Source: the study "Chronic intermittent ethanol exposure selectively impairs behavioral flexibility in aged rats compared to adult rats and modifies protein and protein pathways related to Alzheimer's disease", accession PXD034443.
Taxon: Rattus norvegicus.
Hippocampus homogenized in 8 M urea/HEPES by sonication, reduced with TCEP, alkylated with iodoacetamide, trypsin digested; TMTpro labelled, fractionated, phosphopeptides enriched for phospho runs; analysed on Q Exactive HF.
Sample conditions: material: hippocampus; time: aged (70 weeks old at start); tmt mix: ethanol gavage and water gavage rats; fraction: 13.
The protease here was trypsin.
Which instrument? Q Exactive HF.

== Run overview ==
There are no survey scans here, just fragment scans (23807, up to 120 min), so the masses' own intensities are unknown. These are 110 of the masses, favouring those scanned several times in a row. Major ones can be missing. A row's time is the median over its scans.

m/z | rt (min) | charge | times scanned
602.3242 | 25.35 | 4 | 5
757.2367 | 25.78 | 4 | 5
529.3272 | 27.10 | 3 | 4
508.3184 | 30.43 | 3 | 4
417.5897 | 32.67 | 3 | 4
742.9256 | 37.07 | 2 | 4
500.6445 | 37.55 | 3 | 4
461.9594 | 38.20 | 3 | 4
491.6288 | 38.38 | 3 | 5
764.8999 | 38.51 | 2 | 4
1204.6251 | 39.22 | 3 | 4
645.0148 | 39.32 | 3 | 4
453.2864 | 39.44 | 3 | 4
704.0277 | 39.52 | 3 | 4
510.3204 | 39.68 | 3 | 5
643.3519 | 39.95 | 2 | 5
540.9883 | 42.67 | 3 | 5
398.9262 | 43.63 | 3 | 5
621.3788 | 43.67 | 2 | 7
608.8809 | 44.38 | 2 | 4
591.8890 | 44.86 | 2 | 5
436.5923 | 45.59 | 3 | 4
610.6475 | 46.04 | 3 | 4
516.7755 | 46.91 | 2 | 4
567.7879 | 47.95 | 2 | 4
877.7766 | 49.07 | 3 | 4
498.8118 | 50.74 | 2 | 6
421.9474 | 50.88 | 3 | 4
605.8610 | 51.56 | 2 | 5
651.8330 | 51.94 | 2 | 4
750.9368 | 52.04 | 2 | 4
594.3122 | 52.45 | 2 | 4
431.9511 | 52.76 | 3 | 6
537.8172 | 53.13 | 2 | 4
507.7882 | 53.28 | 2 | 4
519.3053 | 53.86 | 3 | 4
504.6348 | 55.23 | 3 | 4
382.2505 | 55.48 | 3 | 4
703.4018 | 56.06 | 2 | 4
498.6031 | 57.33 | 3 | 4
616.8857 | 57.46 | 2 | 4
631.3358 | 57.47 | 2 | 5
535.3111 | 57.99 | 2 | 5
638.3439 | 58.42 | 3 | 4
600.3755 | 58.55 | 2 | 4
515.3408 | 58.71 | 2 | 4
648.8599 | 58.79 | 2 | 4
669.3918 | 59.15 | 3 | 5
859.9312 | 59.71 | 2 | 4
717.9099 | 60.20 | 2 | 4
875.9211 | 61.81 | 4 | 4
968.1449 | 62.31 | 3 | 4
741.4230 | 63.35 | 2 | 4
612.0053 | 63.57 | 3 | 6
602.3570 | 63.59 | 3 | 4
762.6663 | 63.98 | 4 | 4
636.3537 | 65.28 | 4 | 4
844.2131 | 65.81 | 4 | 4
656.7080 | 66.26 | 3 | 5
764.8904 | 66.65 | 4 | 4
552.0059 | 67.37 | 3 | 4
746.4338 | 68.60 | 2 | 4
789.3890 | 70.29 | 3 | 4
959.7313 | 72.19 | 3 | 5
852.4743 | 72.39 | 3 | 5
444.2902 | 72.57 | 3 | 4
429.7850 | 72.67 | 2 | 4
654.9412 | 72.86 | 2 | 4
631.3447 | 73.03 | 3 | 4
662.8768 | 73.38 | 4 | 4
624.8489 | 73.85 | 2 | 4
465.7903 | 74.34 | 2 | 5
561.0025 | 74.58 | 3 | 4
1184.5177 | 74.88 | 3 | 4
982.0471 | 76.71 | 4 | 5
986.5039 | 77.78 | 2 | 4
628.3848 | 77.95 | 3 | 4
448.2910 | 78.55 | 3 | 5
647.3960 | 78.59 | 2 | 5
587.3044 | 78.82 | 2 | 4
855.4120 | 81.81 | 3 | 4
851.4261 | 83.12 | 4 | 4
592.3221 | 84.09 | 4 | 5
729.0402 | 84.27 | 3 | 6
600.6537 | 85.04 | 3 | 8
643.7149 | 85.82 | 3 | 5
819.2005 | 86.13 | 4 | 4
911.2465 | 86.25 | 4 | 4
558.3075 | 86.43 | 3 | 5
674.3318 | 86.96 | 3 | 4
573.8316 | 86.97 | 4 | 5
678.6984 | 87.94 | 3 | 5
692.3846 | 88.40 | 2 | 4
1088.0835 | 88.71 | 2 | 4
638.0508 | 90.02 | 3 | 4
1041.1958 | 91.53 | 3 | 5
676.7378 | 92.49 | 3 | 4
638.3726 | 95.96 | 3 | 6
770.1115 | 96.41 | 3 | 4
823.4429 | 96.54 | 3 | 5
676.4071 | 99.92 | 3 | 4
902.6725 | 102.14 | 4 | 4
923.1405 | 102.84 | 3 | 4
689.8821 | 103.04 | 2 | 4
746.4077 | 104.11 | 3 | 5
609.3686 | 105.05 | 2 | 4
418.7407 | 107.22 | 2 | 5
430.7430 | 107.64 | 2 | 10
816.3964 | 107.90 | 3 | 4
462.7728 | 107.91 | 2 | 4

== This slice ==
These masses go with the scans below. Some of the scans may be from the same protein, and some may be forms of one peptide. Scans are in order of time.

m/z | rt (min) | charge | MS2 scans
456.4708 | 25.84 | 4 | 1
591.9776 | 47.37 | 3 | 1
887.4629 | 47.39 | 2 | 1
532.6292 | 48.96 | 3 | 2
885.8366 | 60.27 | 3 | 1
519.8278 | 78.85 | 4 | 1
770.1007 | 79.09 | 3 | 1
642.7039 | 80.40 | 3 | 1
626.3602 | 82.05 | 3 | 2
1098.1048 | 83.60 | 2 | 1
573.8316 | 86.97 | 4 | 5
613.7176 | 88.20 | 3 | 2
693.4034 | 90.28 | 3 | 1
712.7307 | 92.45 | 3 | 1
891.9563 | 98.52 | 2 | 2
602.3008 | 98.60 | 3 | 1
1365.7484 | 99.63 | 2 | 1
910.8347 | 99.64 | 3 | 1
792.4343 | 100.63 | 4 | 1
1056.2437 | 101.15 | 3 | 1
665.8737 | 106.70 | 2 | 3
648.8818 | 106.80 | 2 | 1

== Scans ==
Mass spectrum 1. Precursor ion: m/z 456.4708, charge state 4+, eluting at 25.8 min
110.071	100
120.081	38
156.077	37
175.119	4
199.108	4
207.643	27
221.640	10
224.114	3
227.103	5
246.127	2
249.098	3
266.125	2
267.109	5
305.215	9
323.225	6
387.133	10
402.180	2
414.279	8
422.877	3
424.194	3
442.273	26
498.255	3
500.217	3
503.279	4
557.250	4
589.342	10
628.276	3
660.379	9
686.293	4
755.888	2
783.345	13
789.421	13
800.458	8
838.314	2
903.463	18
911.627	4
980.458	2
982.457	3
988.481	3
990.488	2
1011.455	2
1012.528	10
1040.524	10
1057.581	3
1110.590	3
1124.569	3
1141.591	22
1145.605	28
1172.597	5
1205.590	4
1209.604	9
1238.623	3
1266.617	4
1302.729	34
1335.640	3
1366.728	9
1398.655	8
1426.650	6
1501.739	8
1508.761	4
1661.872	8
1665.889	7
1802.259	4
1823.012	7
Best candidate: [TMTpro]-HFAENHPEC[Carbamidomethyl]LQH
Assignment confidence: 0.99
From: GMP reductase 1 (Gmpr, Q9Z244)
Annotated peaks: 156.077 y1 | 557.250 y4 | 686.293 y5 | 783.345 y6 | 442.273 b1 | 221.640 b1(2+) | 589.342 b2 | 660.379 b3 | 789.421 b4 | 903.463 b5 | 1040.524 b6 | 1266.617 b8 | 422.877 b8(3+) | 1426.650 b9 | 266.125 y2-H2O | 267.109 y2-NH3 | 414.279 a1 | 1012.528 a6 | 1238.623 a8 | 1398.655 a9 | 199.108 int PE-CO | 227.103 int PE | 387.133 int PEC[Carbamidomethyl] | 402.180 int C[Carbamidomethyl]LQ | 500.217 int PEC[Carbamidomethyl]L | 628.276 int PEC[Carbamidomethyl]LQ | 110.071 immonium H | 120.081 immonium F | 305.215 whole tag

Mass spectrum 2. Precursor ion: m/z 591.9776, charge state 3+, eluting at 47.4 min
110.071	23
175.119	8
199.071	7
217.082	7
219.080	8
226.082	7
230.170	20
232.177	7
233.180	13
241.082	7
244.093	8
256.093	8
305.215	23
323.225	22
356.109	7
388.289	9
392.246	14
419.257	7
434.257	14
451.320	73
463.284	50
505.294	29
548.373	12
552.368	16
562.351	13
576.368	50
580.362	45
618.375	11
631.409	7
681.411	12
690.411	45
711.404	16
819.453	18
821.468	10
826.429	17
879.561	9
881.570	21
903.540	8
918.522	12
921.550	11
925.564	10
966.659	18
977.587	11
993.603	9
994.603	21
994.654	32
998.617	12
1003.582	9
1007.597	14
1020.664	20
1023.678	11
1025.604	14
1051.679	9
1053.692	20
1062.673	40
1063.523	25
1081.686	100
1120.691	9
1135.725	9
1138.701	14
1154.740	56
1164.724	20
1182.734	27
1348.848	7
Best candidate: [TMTpro]-SALNEEDMEK[TMTpro]
Assignment confidence: 0.99
From: HEAT repeat containing 5B (Heatr5b, A0ABK0LGW6)
Annotated peaks: 451.320 y1 | 580.362 y2 | 711.404 y3 | 826.429 y4 | 392.246 b1 | 463.284 b2 | 576.368 b3 | 690.411 b4 | 819.453 b5 | 1063.523 b7 | 562.351 y2-H2O | 548.373 a3 | 305.215 whole tag

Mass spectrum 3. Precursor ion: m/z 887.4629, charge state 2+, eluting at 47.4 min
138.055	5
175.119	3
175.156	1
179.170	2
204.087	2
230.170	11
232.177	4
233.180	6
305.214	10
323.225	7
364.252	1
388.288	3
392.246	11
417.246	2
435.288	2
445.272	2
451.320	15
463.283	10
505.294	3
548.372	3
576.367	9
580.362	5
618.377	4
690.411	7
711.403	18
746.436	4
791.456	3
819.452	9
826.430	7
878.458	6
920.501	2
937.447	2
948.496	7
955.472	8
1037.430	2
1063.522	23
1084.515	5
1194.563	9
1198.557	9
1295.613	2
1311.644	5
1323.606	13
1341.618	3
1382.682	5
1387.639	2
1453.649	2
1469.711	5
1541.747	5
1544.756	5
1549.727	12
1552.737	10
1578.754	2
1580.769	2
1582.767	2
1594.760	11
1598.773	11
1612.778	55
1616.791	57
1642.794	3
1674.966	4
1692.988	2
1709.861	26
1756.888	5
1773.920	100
The same neutral mass as scan 2, in a different charge state and at about the same time. Recurring here: scan 2's b3, b4, b5, b7, y1, y2, y3 and y4.
Best candidate: [TMTpro]-SALNEEDMEK[TMTpro]
Assignment confidence: 0.99
From: HEAT repeat containing 5B (Heatr5b, A0ABK0LGW6)
Annotated peaks: 451.320 y1 | 580.362 y2 | 711.403 y3 | 826.430 y4 | 955.472 y5 | 1084.515 y6 | 1198.557 y7 | 1311.644 y8 | 1382.682 y9 | 392.246 b1 | 463.283 b2 | 576.367 b3 | 690.411 b4 | 819.452 b5 | 948.496 b6 | 1063.522 b7 | 1194.563 b8 | 1323.606 b9 | 445.272 b2-H2O | 364.252 a1 | 435.288 a2 | 548.372 a3 | 791.456 a5 | 920.501 a6 | 1295.613 a9 | 878.458 precursor-H2O(2+) | 1773.920 precursor | 305.214 whole tag

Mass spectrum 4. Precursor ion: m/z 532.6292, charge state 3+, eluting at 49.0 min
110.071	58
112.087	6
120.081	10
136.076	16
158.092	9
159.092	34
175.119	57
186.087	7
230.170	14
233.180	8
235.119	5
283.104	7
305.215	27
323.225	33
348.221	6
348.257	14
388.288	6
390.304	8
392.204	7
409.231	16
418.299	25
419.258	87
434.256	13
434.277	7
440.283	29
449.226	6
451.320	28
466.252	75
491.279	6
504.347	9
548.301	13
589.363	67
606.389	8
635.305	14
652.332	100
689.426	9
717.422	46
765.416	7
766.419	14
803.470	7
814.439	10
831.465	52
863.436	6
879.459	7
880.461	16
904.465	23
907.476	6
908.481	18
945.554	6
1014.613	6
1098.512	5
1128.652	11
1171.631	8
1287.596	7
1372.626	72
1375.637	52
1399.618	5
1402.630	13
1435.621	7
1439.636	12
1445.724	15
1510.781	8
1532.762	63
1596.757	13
Best candidate: [TMTpro]-NLGQNLWGPHR
Assignment confidence: 0.99
From: Protein RCC2 (Rcc2, F1LVV4)
Annotated peaks: 175.119 y1 | 409.231 y3 | 466.252 y4 | 652.332 y5 | 765.416 y6 | 879.459 y7 | 419.258 b1 | 589.363 b3 | 717.422 b4 | 831.465 b5 | 158.092 y1-NH3 | 392.204 y3-NH3 | 449.226 y4-NH3 | 635.305 y5-NH3 | 814.439 b5-NH3 | 504.347 a2 | 689.426 a4 | 803.470 a5 | 186.087 int GQ | 235.119 int PH | 110.071 immonium H | 112.087 immonium R-NH3 | 159.092 immonium W | 305.215 whole tag

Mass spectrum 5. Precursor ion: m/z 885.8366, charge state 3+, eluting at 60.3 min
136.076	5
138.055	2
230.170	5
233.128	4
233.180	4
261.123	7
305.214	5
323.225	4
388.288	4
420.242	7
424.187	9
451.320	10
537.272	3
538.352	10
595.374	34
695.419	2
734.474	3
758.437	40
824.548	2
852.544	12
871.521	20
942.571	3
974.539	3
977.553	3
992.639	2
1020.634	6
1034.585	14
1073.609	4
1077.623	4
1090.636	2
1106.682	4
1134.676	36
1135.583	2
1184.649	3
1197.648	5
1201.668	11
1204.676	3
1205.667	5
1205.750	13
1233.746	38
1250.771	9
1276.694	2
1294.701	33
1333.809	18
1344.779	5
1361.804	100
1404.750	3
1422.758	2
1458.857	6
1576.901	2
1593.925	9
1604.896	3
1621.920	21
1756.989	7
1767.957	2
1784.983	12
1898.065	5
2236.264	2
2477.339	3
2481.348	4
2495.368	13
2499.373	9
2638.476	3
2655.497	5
Best candidate: [TMTpro]-DK[TMTpro]PANVQPYYLYGSK[TMTpro]
Assignment confidence: 0.99
From: Cytoplasmic FMR1-interacting protein (Cyfip2, A0A0G2JT63)
Annotated peaks: 451.320 y1 | 538.352 y2 | 595.374 y3 | 758.437 y4 | 871.521 y5 | 1034.585 y6 | 1197.648 y7 | 1294.701 y8 | 1422.758 y9 | 2236.264 y14 | 420.242 b1 | 852.544 b2 | 1020.634 b4 | 1134.676 b5 | 1233.746 b6 | 1361.804 b7 | 1458.857 b8 | 1621.920 b9 | 1784.983 b10 | 1898.065 b11 | 1276.694 y8-H2O | 1404.750 y9-H2O | 1344.779 b7-NH3 | 1604.896 b9-NH3 | 1767.957 b10-NH3 | 824.548 a2 | 992.639 a4 | 1106.682 a5 | 1205.750 a6 | 1333.809 a7 | 1593.925 a9 | 1756.989 a10 | 2655.497 precursor | 233.128 int PY-CO | 261.123 int PY | 424.187 int PYY | 537.272 int PYYL | 136.076 immonium Y | 305.214 whole tag

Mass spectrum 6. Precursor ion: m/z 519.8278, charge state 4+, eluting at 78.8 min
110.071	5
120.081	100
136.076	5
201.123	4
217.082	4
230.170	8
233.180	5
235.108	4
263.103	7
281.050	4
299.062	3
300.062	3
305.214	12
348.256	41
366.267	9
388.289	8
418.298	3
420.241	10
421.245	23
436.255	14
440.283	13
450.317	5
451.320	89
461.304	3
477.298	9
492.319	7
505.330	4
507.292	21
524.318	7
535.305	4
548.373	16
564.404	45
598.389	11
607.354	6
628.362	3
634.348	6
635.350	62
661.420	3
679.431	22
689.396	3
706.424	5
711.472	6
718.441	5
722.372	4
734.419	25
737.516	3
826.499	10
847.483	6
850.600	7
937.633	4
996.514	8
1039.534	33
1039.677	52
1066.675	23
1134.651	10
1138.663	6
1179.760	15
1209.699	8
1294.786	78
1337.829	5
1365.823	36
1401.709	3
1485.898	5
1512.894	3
Best candidate: [TMTpro]-K[TMTpro]ISELDAFLK[TMTpro]
Assignment confidence: 0.99
From: Proteasome activator complex subunit 1 (Psme1, Q63797)
Annotated peaks: 451.320 y1 | 564.404 y2 | 711.472 y3 | 737.516 b1 | 850.600 b2 | 937.633 b3 | 1066.675 b4 | 1179.760 b5 | 1294.786 b6 | 1365.823 b7 | 1512.894 b8 | 1337.829 a7 | 201.123 int IS | 217.082 int SE | 120.081 immonium F | 305.214 whole tag

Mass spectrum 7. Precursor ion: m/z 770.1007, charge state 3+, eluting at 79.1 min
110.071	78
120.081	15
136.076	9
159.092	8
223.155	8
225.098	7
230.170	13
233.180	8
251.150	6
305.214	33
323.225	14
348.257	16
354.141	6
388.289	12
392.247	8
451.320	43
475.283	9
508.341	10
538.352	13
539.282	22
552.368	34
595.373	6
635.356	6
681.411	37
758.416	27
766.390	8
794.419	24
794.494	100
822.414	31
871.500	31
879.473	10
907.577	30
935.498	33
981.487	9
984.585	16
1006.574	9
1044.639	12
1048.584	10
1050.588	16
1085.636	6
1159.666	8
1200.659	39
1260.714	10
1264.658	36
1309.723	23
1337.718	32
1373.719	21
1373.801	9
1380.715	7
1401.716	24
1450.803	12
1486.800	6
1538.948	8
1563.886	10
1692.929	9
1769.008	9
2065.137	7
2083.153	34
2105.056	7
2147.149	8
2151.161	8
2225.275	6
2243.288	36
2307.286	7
Best candidate: [TMTpro]-SM[Oxidation]PWILTDHILETK[TMTpro]
Assignment confidence: 0.98
From: Cytoplasmic FMR1-interacting protein (Cyfip2, A0A0G2JT63)
Annotated peaks: 451.320 y1 | 552.368 y2 | 681.411 y3 | 794.494 y4 | 907.577 y5 | 1044.639 y6 | 1159.666 y7 | 1260.714 y8 | 1373.801 y9 | 392.247 b1 | 539.282 b2 | 822.414 b4 | 935.498 b5 | 1048.584 b6 | 1264.658 b8 | 1401.716 b9 | 475.283 b2-CH4SO | 758.416 b4-CH4SO | 871.500 b5-CH4SO | 984.585 b6-CH4SO | 1085.636 b7-CH4SO | 1200.659 b8-CH4SO | 1337.718 b9-CH4SO | 1450.803 b10-CH4SO | 1563.886 b11-CH4SO | 1692.929 b12-CH4SO | 794.419 a4 | 1373.719 a9 | 223.155 int HI-CO | 251.150 int HI | 354.141 int TDH | 110.071 immonium H | 159.092 immonium W | 305.214 whole tag

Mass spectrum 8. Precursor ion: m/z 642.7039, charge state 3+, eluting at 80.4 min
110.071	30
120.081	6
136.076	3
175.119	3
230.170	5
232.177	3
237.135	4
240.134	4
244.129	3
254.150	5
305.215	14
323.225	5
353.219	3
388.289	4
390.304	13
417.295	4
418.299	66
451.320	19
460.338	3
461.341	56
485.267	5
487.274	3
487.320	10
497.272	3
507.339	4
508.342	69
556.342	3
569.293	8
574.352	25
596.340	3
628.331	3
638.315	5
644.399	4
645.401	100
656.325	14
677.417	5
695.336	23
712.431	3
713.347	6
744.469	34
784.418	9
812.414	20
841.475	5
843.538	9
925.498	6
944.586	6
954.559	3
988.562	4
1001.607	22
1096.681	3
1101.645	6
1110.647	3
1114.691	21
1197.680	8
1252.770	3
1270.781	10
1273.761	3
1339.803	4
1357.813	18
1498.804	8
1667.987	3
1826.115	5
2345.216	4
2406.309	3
Best candidate: [TMTpro]-LC[Trioxidation]SGVLGTVVHGK[TMTpro]
Assignment confidence: 0.90
From: Mitochondrial carrier homolog 2 (C. elegans) (Predicted), isoform CRA_b (Mtch2_predicted, A6HN83)
Annotated peaks: 451.320 y1 | 508.342 y2 | 645.401 y3 | 744.469 y4 | 843.538 y5 | 944.586 y6 | 1001.607 y7 | 1114.691 y8 | 1270.781 y10 | 1357.813 y11 | 418.299 b1 | 569.293 b2 | 656.325 b3 | 713.347 b4 | 812.414 b5 | 925.498 b6 | 1096.681 y8-H2O | 1252.770 y10-H2O | 1339.803 y11-H2O | 638.315 b3-H2O | 695.336 b4-H2O | 390.304 a1 | 628.331 a3 | 784.418 a5 | 237.135 int VH | 244.129 int SGV | 110.071 immonium H | 305.215 whole tag

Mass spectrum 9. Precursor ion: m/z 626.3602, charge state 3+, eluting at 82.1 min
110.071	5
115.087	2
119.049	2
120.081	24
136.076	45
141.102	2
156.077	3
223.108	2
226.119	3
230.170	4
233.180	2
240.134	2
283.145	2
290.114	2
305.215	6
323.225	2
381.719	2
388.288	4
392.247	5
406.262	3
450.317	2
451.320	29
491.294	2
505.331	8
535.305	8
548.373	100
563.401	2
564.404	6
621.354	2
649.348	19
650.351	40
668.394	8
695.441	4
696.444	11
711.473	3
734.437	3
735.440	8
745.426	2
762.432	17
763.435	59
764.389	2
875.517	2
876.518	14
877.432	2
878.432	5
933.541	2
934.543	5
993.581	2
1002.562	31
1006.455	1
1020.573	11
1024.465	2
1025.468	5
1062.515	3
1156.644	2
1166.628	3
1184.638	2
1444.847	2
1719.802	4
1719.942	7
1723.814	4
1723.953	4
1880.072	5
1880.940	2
Best candidate: [TMTpro]-TENLLGSYFPK[TMTpro]
Assignment confidence: 0.99
From: Proteasome activator complex subunit 1 (Psme1, Q63797)
Annotated peaks: 451.320 y1 | 548.373 y2 | 695.441 y3 | 1002.562 y6 | 406.262 b1 | 535.305 b2 | 649.348 b3 | 762.432 b4 | 875.517 b5 | 621.354 a3 | 734.437 a4 | 120.081 immonium F | 136.076 immonium Y | 305.215 whole tag

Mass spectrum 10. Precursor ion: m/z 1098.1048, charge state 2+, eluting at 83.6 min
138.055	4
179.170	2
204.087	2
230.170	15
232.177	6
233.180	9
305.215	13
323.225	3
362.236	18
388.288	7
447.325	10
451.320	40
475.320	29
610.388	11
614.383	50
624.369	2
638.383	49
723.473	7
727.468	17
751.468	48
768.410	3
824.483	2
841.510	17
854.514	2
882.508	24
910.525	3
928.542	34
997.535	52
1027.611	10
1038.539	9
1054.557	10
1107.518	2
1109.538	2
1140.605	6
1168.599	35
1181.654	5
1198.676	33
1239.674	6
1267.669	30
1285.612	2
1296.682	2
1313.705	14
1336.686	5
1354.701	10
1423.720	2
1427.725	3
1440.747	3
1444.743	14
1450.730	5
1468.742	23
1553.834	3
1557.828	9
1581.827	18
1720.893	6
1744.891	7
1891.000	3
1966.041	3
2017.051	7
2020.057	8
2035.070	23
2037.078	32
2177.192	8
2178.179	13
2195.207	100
Best candidate: [TMTpro]-GLYLMDGNVSNIYK[TMTpro]
Assignment confidence: 0.99
From: Cytoplasmic FMR1-interacting protein (Cyfip2, A0A0G2JT63)
Annotated peaks: 451.320 y1 | 614.383 y2 | 727.468 y3 | 841.510 y4 | 928.542 y5 | 1027.611 y6 | 1198.676 y8 | 1313.705 y9 | 1444.743 y10 | 1557.828 y11 | 1720.893 y12 | 362.236 b1 | 475.320 b2 | 638.383 b3 | 751.468 b4 | 882.508 b5 | 997.535 b6 | 1054.557 b7 | 1168.599 b8 | 1267.669 b9 | 1354.701 b10 | 1468.742 b11 | 1581.827 b12 | 1744.891 b13 | 824.483 y4-NH3 | 910.525 y5-H2O | 1181.654 y8-NH3 | 1296.682 y9-NH3 | 1427.725 y10-NH3 | 1336.686 b10-H2O | 1450.730 b11-H2O | 447.325 a2 | 610.388 a3 | 723.473 a4 | 854.514 a5 | 1140.605 a8 | 1239.674 a9 | 1440.747 a11 | 1553.834 a12 | 2195.207 precursor | 305.215 whole tag

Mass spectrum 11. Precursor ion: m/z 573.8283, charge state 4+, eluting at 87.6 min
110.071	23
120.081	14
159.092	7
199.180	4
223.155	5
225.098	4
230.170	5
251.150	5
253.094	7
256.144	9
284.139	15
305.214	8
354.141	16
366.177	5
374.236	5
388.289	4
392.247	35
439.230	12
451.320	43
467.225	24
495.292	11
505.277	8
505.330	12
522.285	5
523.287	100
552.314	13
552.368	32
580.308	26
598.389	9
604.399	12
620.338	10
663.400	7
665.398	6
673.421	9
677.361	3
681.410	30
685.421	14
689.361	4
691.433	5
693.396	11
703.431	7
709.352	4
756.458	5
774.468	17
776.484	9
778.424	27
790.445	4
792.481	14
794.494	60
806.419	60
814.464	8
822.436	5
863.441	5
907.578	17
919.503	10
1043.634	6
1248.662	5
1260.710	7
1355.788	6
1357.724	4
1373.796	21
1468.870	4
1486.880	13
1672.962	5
Compared with scan 7, this peptide measures about 16.00 Da lighter. Shared peaks include that scan's b1, y1, y2, y3, y4, y5, y8 and y9. Shifted by that mass: scan 7's b2 to 523.287, b4 to 806.419, b5 to 919.503, b8 to 1248.662.
Best candidate: [TMTpro]-SMPWILTDHILETK[TMTpro]
Assignment confidence: 0.99
From: Cytoplasmic FMR1-interacting protein (Cyfip2, A0A0G2JT63)
Annotated peaks: 451.320 y1 | 552.368 y2 | 681.410 y3 | 794.494 y4 | 907.578 y5 | 1260.710 y8 | 1373.796 y9 | 1486.880 y10 | 1672.962 y11 | 392.247 b1 | 523.287 b2 | 620.338 b3 | 806.419 b4 | 919.503 b5 | 1248.662 b8 | 663.400 y3-H2O | 776.484 y4-H2O | 1355.788 y9-H2O | 1468.870 y10-H2O | 505.277 b2-H2O | 495.292 a2 | 778.424 a4 | 223.155 int HI-CO | 225.098 int DH-CO | 251.150 int HI | 253.094 int DH | 256.144 int PW-CO | 284.139 int PW | 354.141 int TDH | 366.177 int DHI | 467.225 int LTDH | 110.071 immonium H | 159.092 immonium W | 305.214 whole tag

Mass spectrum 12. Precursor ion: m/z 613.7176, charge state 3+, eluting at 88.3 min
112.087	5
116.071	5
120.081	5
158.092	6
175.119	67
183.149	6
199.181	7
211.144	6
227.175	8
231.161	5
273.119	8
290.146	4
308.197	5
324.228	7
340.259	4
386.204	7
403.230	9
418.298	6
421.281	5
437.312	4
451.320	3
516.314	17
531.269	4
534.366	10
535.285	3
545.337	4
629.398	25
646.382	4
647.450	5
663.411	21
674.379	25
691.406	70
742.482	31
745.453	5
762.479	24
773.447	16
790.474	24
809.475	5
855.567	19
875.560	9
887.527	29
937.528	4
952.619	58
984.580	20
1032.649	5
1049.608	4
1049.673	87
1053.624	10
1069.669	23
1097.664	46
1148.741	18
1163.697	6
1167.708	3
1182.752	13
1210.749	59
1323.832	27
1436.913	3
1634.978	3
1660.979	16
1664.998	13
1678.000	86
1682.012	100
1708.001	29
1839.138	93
Best candidate: [TMTpro]-RTEVPPLLLILDR
Assignment confidence: 0.99
From: Vacuolar protein sorting-associated protein 45 (Vps45, O08700)
Annotated peaks: 175.119 y1 | 290.146 y2 | 403.230 y3 | 516.314 y4 | 629.398 y5 | 742.482 y6 | 855.567 y7 | 952.619 y8 | 1049.673 y9 | 1148.741 y10 | 231.161 b1(2+) | 691.406 b3 | 790.474 b4 | 887.527 b5 | 984.580 b6 | 1097.664 b7 | 1210.749 b8 | 1323.832 b9 | 1436.913 b10 | 158.092 y1-NH3 | 273.119 y2-NH3 | 386.204 y3-NH3 | 1032.649 y9-NH3 | 545.337 b2-NH3 | 674.379 b3-NH3 | 773.447 b4-NH3 | 534.366 a2 | 663.411 a3 | 762.479 a4 | 1069.669 a7 | 1182.752 a8 | 1839.138 precursor | 183.149 int PL-CO | 199.181 int LL-CO | 211.144 int PL | 227.175 int LL | 308.197 int PPL | 324.228 int PLL | 340.259 int LLL | 421.281 int PPLL | 437.312 int PLLL | 647.450 int PPLLLI | 112.087 immonium R-NH3

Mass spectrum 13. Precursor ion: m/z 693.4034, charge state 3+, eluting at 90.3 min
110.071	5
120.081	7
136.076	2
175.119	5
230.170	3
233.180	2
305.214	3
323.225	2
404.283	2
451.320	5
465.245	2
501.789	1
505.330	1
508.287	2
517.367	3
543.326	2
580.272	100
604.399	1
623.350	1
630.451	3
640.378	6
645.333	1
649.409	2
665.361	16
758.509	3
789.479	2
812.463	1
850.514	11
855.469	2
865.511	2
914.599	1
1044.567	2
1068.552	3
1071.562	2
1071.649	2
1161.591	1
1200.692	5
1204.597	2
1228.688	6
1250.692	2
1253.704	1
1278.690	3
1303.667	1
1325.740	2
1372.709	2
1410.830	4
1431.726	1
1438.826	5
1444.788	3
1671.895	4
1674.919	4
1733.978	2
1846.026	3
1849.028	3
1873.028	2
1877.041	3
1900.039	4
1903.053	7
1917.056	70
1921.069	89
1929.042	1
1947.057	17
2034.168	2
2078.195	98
Best candidate: [TMTpro]-VLIQVGYEPLPPTIGR with a sodium ion in place of a proton (+21.982 Da); the site is not settled
Assignment confidence: 0.40
From: Mitochondrial carrier homolog 2 (C. elegans) (Predicted), isoform CRA_b (Mtch2_predicted, A6HN83), if the peptide is right
Annotated peaks: 175.119 y1 | 543.326 y5 | 640.378 y6 | 850.514 y8 | 1674.919 y15 | 404.283 b1 | 517.367 b2 | 630.451 b3 | 758.509 b4 | 914.599 b6 | 1228.688 b8 | 1325.740 b9 | 1438.826 b10 | 1733.978 b13 | 623.350 y6-NH3 | 1204.597 y11-NH3 | 1303.667 y12-NH3 | 1431.726 y13-NH3 | 1200.692 a8 | 1410.830 a10 | 2078.195 precursor | 136.076 immonium Y | 305.214 whole tag

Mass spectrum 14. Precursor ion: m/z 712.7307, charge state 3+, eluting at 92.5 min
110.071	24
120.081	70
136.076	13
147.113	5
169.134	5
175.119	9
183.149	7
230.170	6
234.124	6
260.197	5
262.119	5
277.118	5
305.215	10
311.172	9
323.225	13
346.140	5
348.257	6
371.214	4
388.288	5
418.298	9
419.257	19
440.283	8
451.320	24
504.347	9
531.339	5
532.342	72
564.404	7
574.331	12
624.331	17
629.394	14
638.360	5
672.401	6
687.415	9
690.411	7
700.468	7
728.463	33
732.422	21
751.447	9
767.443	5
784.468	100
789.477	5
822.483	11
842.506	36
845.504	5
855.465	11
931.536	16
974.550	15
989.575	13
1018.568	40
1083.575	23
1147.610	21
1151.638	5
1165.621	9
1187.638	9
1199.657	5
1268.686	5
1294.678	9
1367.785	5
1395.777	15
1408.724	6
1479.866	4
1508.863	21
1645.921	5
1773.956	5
Best candidate: [TMTpro]-NLPVNFESFPLTQVAR
Assignment confidence: 0.99
From: Double-stranded RNA-binding protein Staufen homolog 1 (Stau1, Q9ET50)
Annotated peaks: 175.119 y1 | 574.331 y5 | 687.415 y6 | 784.468 y7 | 931.536 y8 | 1018.568 y9 | 1147.610 y10 | 1294.678 y11 | 1408.724 y12 | 419.257 b1 | 532.342 b2 | 629.394 b3 | 728.463 b4 | 842.506 b5 | 989.575 b6 | 767.443 y7-NH3 | 1187.638 b8-H2O | 1773.956 b13-H2O | 504.347 a2 | 700.468 a4 | 234.124 int NF-CO | 262.119 int NF | 277.118 int FE | 311.172 int PVN | 120.081 immonium F | 305.215 whole tag

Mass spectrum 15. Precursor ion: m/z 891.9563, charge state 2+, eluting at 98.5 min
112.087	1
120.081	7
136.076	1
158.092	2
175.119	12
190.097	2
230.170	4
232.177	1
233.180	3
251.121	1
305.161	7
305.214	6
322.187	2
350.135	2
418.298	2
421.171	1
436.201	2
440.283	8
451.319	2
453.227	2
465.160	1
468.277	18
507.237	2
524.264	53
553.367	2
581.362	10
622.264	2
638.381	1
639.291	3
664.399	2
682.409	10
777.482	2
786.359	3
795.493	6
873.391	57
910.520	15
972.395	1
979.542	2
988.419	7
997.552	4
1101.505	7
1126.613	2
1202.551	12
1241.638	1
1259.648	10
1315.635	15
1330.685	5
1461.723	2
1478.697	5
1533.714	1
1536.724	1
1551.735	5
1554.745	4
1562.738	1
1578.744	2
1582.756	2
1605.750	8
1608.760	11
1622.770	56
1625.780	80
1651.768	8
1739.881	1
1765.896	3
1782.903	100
Best candidate: [TMTpro]-YLTLDSFDAMFR
Assignment confidence: 0.99
From: a variant or close relative of Cytoplasmic FMR1-interacting protein (Cyfip2, A0A0G2JT63)
Annotated peaks: 175.119 y1 | 322.187 y2 | 453.227 y3 | 524.264 y4 | 639.291 y5 | 786.359 y6 | 873.391 y7 | 988.419 y8 | 1101.505 y9 | 1202.551 y10 | 1315.635 y11 | 468.277 b1 | 581.362 b2 | 682.409 b3 | 795.493 b4 | 910.520 b5 | 997.552 b6 | 1259.648 b8 | 1330.685 b9 | 1461.723 b10 | 158.092 y1-NH3 | 305.161 y2-NH3 | 436.201 y3-NH3 | 507.237 y4-NH3 | 622.264 y5-NH3 | 664.399 b3-H2O | 777.482 b4-H2O | 979.542 b6-H2O | 1126.613 b7-H2O | 1241.638 b8-H2O | 440.283 a1 | 553.367 a2 | 1782.903 precursor | 350.135 int DSF | 421.171 int SFDA | 465.160 int DSFD | 112.087 immonium R-NH3 | 120.081 immonium F | 136.076 immonium Y | 305.214 whole tag

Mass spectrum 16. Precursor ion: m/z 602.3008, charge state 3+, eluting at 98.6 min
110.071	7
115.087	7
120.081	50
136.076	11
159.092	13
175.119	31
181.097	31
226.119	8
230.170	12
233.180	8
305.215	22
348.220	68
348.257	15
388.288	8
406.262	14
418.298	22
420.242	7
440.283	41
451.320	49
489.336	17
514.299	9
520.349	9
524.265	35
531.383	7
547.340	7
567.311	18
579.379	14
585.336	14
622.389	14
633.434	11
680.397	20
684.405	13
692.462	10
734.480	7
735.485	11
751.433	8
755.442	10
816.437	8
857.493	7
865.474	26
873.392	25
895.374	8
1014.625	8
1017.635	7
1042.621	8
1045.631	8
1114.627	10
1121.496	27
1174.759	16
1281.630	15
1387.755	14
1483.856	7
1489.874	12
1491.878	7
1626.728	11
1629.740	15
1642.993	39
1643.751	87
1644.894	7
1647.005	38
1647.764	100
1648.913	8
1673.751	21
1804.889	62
Best candidate: unassigned

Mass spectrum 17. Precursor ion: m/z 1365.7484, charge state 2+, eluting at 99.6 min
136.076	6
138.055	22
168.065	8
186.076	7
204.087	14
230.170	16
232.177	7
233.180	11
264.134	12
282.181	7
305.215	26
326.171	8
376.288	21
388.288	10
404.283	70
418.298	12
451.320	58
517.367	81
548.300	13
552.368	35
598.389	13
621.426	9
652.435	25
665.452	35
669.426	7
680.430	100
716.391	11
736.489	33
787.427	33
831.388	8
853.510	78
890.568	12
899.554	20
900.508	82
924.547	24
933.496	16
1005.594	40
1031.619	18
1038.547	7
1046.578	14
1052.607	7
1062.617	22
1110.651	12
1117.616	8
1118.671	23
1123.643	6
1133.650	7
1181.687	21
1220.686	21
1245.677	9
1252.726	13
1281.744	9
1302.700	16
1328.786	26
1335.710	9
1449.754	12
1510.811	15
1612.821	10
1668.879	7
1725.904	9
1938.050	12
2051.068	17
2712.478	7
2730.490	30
Best candidate: [TMTpro]-VLYPLDLYNDSAYYALTK[TMTpro]
Assignment confidence: 0.99
From: Cytoplasmic FMR1-interacting protein (Cyfip2, A0A0G2JT63)
Annotated peaks: 451.320 y1 | 552.368 y2 | 665.452 y3 | 736.489 y4 | 899.554 y5 | 1062.617 y6 | 1133.650 y7 | 1220.686 y8 | 1335.710 y9 | 1449.754 y10 | 1612.821 y11 | 1725.904 y12 | 2051.068 y15 | 404.283 b1 | 517.367 b2 | 680.430 b3 | 890.568 b5 | 1005.594 b6 | 1118.671 b7 | 1281.744 b8 | 1510.811 b10 | 1668.879 b12 | 376.288 a1 | 652.435 a3 | 2730.490 precursor | 326.171 int PLD | 136.076 immonium Y | 305.215 whole tag

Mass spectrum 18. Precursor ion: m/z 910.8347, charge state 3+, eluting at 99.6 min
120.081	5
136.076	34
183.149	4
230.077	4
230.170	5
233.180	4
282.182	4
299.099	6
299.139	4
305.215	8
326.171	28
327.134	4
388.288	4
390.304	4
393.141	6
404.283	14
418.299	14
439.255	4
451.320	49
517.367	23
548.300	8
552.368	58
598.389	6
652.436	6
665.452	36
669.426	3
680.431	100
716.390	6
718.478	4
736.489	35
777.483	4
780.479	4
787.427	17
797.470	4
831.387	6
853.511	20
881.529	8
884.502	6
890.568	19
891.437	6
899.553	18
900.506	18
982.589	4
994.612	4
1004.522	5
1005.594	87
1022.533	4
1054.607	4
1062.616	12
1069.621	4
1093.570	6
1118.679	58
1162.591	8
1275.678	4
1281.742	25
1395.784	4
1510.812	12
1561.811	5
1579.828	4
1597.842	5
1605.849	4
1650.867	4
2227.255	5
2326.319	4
Same neutral mass as scan 17, at another charge and at about the same time. Recurring here: scan 17's b8, b10, y1, y2, y3, y4, y5 and y6.
Best candidate: [TMTpro]-VLYPLDLYNDSAYYALTK[TMTpro]
Assignment confidence: 0.99
From: Cytoplasmic FMR1-interacting protein (Cyfip2, A0A0G2JT63)
Annotated peaks: 451.320 y1 | 552.368 y2 | 665.452 y3 | 736.489 y4 | 899.553 y5 | 1062.616 y6 | 404.283 b1 | 517.367 b2 | 680.431 b3 | 777.483 b4 | 890.568 b5 | 1005.594 b6 | 1118.679 b7 | 1281.742 b8 | 1395.784 b9 | 1510.812 b10 | 1597.842 b11 | 718.478 y4-H2O | 1579.828 b11-H2O | 1650.867 b12-H2O | 652.436 a3 | 230.077 int ND | 299.139 int YY-CO | 326.171 int PLD | 327.134 int YY | 393.141 int YND | 439.255 int PLDL | 136.076 immonium Y | 305.215 whole tag

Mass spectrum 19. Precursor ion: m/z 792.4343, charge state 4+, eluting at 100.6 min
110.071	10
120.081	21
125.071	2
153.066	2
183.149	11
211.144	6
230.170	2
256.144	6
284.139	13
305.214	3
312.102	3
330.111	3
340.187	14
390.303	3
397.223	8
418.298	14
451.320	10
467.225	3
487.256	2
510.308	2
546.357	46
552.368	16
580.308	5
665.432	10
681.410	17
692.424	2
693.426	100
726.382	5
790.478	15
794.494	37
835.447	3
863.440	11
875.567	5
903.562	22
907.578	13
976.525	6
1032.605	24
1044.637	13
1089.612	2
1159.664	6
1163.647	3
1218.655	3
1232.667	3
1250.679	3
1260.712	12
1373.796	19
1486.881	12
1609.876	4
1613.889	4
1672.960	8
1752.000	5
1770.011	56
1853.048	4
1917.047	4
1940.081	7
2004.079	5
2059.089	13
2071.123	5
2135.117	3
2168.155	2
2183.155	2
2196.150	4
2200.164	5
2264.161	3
Against scan 7, this peptide measures about 858.43 Da heavier. Shared peaks include scan 7's y2, y3, y4, y5, y6, y7, y8 and y9. Shifted by that mass: that scan's b1 to 1250.679 (b8 here).
Best candidate: [TMTpro]-IQFPIEMSM[Oxidation]PWILTDHILETK[TMTpro]
Assignment confidence: 0.99
From: Cytoplasmic FMR1-interacting protein (Cyfip2, A0A0G2JT63)
Annotated peaks: 451.320 y1 | 552.368 y2 | 681.410 y3 | 794.494 y4 | 907.578 y5 | 1044.637 y6 | 1159.664 y7 | 1260.712 y8 | 1373.796 y9 | 1486.881 y10 | 1672.960 y11 | 1770.011 y12 | 1917.047 y13 | 2004.079 y14 | 2135.117 y15 | 2264.161 y16 | 418.298 b1 | 546.357 b2 | 693.426 b3 | 790.478 b4 | 903.562 b5 | 1032.605 b6 | 1163.647 b7 | 1250.679 b8 | 1752.000 y12-H2O | 1853.048 y13-CH4SO | 1940.081 y14-CH4SO | 2071.123 y15-CH4SO | 2200.164 y16-CH4SO | 1232.667 b8-H2O | 2059.089 b15-CH4SO | 2196.150 b16-CH4SO | 390.303 a1 | 665.432 a3 | 875.567 a5 | 183.149 int PI-CO | 211.144 int PI | 256.144 int PW-CO | 284.139 int PW | 340.187 int PIE | 397.223 int PWI | 467.225 int LTDH | 487.256 int FPIE | 510.308 int PWIL | 726.382 int PWILTD | 110.071 immonium H | 120.081 immonium F | 305.214 whole tag

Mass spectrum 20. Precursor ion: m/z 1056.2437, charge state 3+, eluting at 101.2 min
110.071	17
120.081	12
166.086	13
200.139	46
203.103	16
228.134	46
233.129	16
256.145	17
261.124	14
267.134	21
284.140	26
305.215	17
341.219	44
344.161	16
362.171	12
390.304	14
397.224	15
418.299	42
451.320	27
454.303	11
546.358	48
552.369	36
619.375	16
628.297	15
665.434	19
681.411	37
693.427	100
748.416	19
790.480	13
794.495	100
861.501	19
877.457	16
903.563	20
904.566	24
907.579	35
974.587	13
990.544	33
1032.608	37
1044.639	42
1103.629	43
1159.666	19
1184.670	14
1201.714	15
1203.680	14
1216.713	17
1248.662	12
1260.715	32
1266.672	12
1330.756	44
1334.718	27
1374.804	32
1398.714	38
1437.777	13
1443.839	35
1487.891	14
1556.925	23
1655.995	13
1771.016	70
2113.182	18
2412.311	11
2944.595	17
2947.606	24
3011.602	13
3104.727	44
The same neutral mass as scan 19, in a different charge state. A modification may sit on another residue here, which would move the fragments between the two sites. Shared peaks include scan 19's y1, y2, y3, y4, y5, y6, y7 and y8.
Best candidate: [TMTpro]-IQFPIEM[Oxidation]SMPWILTDHILETK[TMTpro]
Assignment confidence: 0.99
From: Cytoplasmic FMR1-interacting protein (Cyfip2, A0A0G2JT63)
Annotated peaks: 451.320 y1 | 552.369 y2 | 681.411 y3 | 794.495 y4 | 907.579 y5 | 1044.639 y6 | 1159.666 y7 | 1260.715 y8 | 418.299 b1 | 546.358 b2 | 693.427 b3 | 790.480 b4 | 903.563 b5 | 1032.608 b6 | 1266.672 b8 | 1248.662 b8-H2O | 390.304 a1 | 665.434 a3 | 397.224 int PWI | 110.071 immonium H | 120.081 immonium F | 305.215 whole tag

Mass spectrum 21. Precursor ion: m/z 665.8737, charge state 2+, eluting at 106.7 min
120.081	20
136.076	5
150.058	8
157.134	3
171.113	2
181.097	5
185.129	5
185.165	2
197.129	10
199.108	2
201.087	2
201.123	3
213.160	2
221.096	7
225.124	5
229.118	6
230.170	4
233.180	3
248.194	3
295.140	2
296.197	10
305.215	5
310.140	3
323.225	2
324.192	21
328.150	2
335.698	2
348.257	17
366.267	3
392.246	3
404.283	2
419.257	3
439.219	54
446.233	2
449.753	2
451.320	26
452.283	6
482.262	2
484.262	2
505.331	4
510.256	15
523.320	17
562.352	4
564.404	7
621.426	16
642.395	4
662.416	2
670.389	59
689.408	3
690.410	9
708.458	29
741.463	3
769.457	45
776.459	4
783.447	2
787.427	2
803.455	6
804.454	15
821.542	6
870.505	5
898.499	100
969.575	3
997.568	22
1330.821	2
Best candidate: [TMTpro]-FAFVEVIAM
Assignment confidence: 0.99
From: Cytoplasmic FMR1-interacting protein (Cyfip2, A0A0G2JT63)
Annotated peaks: 150.058 y1 | 221.096 y2 | 452.283 b1 | 523.320 b2 | 670.389 b3 | 769.457 b4 | 898.499 b5 | 997.568 b6 | 642.395 a3 | 741.463 a4 | 870.505 a5 | 969.575 a6 | 157.134 int IA-CO | 185.129 int IA | 185.165 int VI-CO | 201.123 int VE-CO | 213.160 int VI | 229.118 int VE | 120.081 immonium F | 305.215 whole tag

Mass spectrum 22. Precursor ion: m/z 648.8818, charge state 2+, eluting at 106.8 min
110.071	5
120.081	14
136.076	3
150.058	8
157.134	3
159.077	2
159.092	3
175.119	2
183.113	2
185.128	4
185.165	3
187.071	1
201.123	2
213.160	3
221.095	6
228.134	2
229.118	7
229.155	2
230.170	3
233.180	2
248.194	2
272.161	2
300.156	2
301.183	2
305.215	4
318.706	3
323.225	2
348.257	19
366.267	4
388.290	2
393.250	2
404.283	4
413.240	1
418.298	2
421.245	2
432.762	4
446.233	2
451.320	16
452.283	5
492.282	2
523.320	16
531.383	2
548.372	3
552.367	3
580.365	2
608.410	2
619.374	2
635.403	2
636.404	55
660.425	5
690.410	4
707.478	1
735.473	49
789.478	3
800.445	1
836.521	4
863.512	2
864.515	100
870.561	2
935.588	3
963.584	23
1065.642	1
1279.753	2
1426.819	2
Best candidate: [TMTpro]-FALVEVIAM
Assignment confidence: 0.99
From: a variant or close relative of Cytoplasmic FMR1-interacting protein (Cyfip2, A0A0G2JT63)
Annotated peaks: 150.058 y1 | 221.095 y2 | 452.283 b1 | 523.320 b2 | 636.404 b3 | 735.473 b4 | 864.515 b5 | 963.584 b6 | 608.410 a3 | 707.478 a4 | 836.521 a5 | 935.588 a6 | 157.134 int AL-CO | 185.128 int AL | 185.165 int LV-CO | 201.123 int VE-CO | 213.160 int LV | 229.118 int VE | 413.240 int ALVE | 120.081 immonium F | 305.215 whole tag

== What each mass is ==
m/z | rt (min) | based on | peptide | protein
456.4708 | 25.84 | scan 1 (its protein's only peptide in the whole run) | [TMTpro]-HFAENHPEC[Carbamidomethyl]LQH | Gmpr (rests on one peptide)
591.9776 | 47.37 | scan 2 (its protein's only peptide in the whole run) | [TMTpro]-SALNEEDMEK[TMTpro] | Heatr5b (rests on one peptide)
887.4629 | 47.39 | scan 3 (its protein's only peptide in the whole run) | [TMTpro]-SALNEEDMEK[TMTpro] | Heatr5b (rests on one peptide)
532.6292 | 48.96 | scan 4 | [TMTpro]-NLGQNLWGPHR | Rcc2
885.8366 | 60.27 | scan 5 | [TMTpro]-DK[TMTpro]PANVQPYYLYGSK[TMTpro] | Cyfip2
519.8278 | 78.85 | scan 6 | [TMTpro]-K[TMTpro]ISELDAFLK[TMTpro] | Psme1
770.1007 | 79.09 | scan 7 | [TMTpro]-SM[Oxidation]PWILTDHILETK[TMTpro] | Cyfip2
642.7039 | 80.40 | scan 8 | [TMTpro]-LC[Trioxidation]SGVLGTVVHGK[TMTpro] | Mitochondrial carrier homolog 2 (C. elegans) (Predicted), isoform CRA_b (A6HN83)
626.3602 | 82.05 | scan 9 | [TMTpro]-TENLLGSYFPK[TMTpro] | Psme1
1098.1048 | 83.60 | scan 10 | [TMTpro]-GLYLMDGNVSNIYK[TMTpro] | Cyfip2
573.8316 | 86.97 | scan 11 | [TMTpro]-SMPWILTDHILETK[TMTpro] | Cyfip2
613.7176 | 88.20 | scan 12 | [TMTpro]-RTEVPPLLLILDR | Vps45
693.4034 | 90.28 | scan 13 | [TMTpro]-VLIQVGYEPLPPTIGR with a sodium ion in place of a proton (+21.982 Da); the site is not settled (only a guess) | Mitochondrial carrier homolog 2 (C. elegans) (Predicted), isoform CRA_b (A6HN83), if the peptide is right
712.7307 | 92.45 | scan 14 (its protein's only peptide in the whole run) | [TMTpro]-NLPVNFESFPLTQVAR | Stau1 (rests on one peptide)
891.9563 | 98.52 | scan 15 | [TMTpro]-YLTLDSFDAMFR | a variant or close relative of Cyfip2
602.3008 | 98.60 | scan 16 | unknown | -
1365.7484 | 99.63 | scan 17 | [TMTpro]-VLYPLDLYNDSAYYALTK[TMTpro] | Cyfip2
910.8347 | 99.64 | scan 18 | [TMTpro]-VLYPLDLYNDSAYYALTK[TMTpro] | Cyfip2
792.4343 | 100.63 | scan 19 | [TMTpro]-IQFPIEMSM[Oxidation]PWILTDHILETK[TMTpro] | Cyfip2
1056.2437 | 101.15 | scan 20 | [TMTpro]-IQFPIEM[Oxidation]SMPWILTDHILETK[TMTpro] | Cyfip2
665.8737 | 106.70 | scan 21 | [TMTpro]-FAFVEVIAM | Cyfip2
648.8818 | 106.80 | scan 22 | [TMTpro]-FALVEVIAM | a variant or close relative of Cyfip2

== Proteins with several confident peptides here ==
- Scans 5, 7, 10, 11, 15, 17, 18, 19, 20, 21 and 22: 8 peptides of Cytoplasmic FMR1-interacting protein (Cyfip2, A0A0G2JT63) or of its close relatives.
- Scans 6 and 9: 2 peptides of Proteasome activator complex subunit 1 (Psme1, Q63797). These scans cover residues 25-45 of its 249 residues.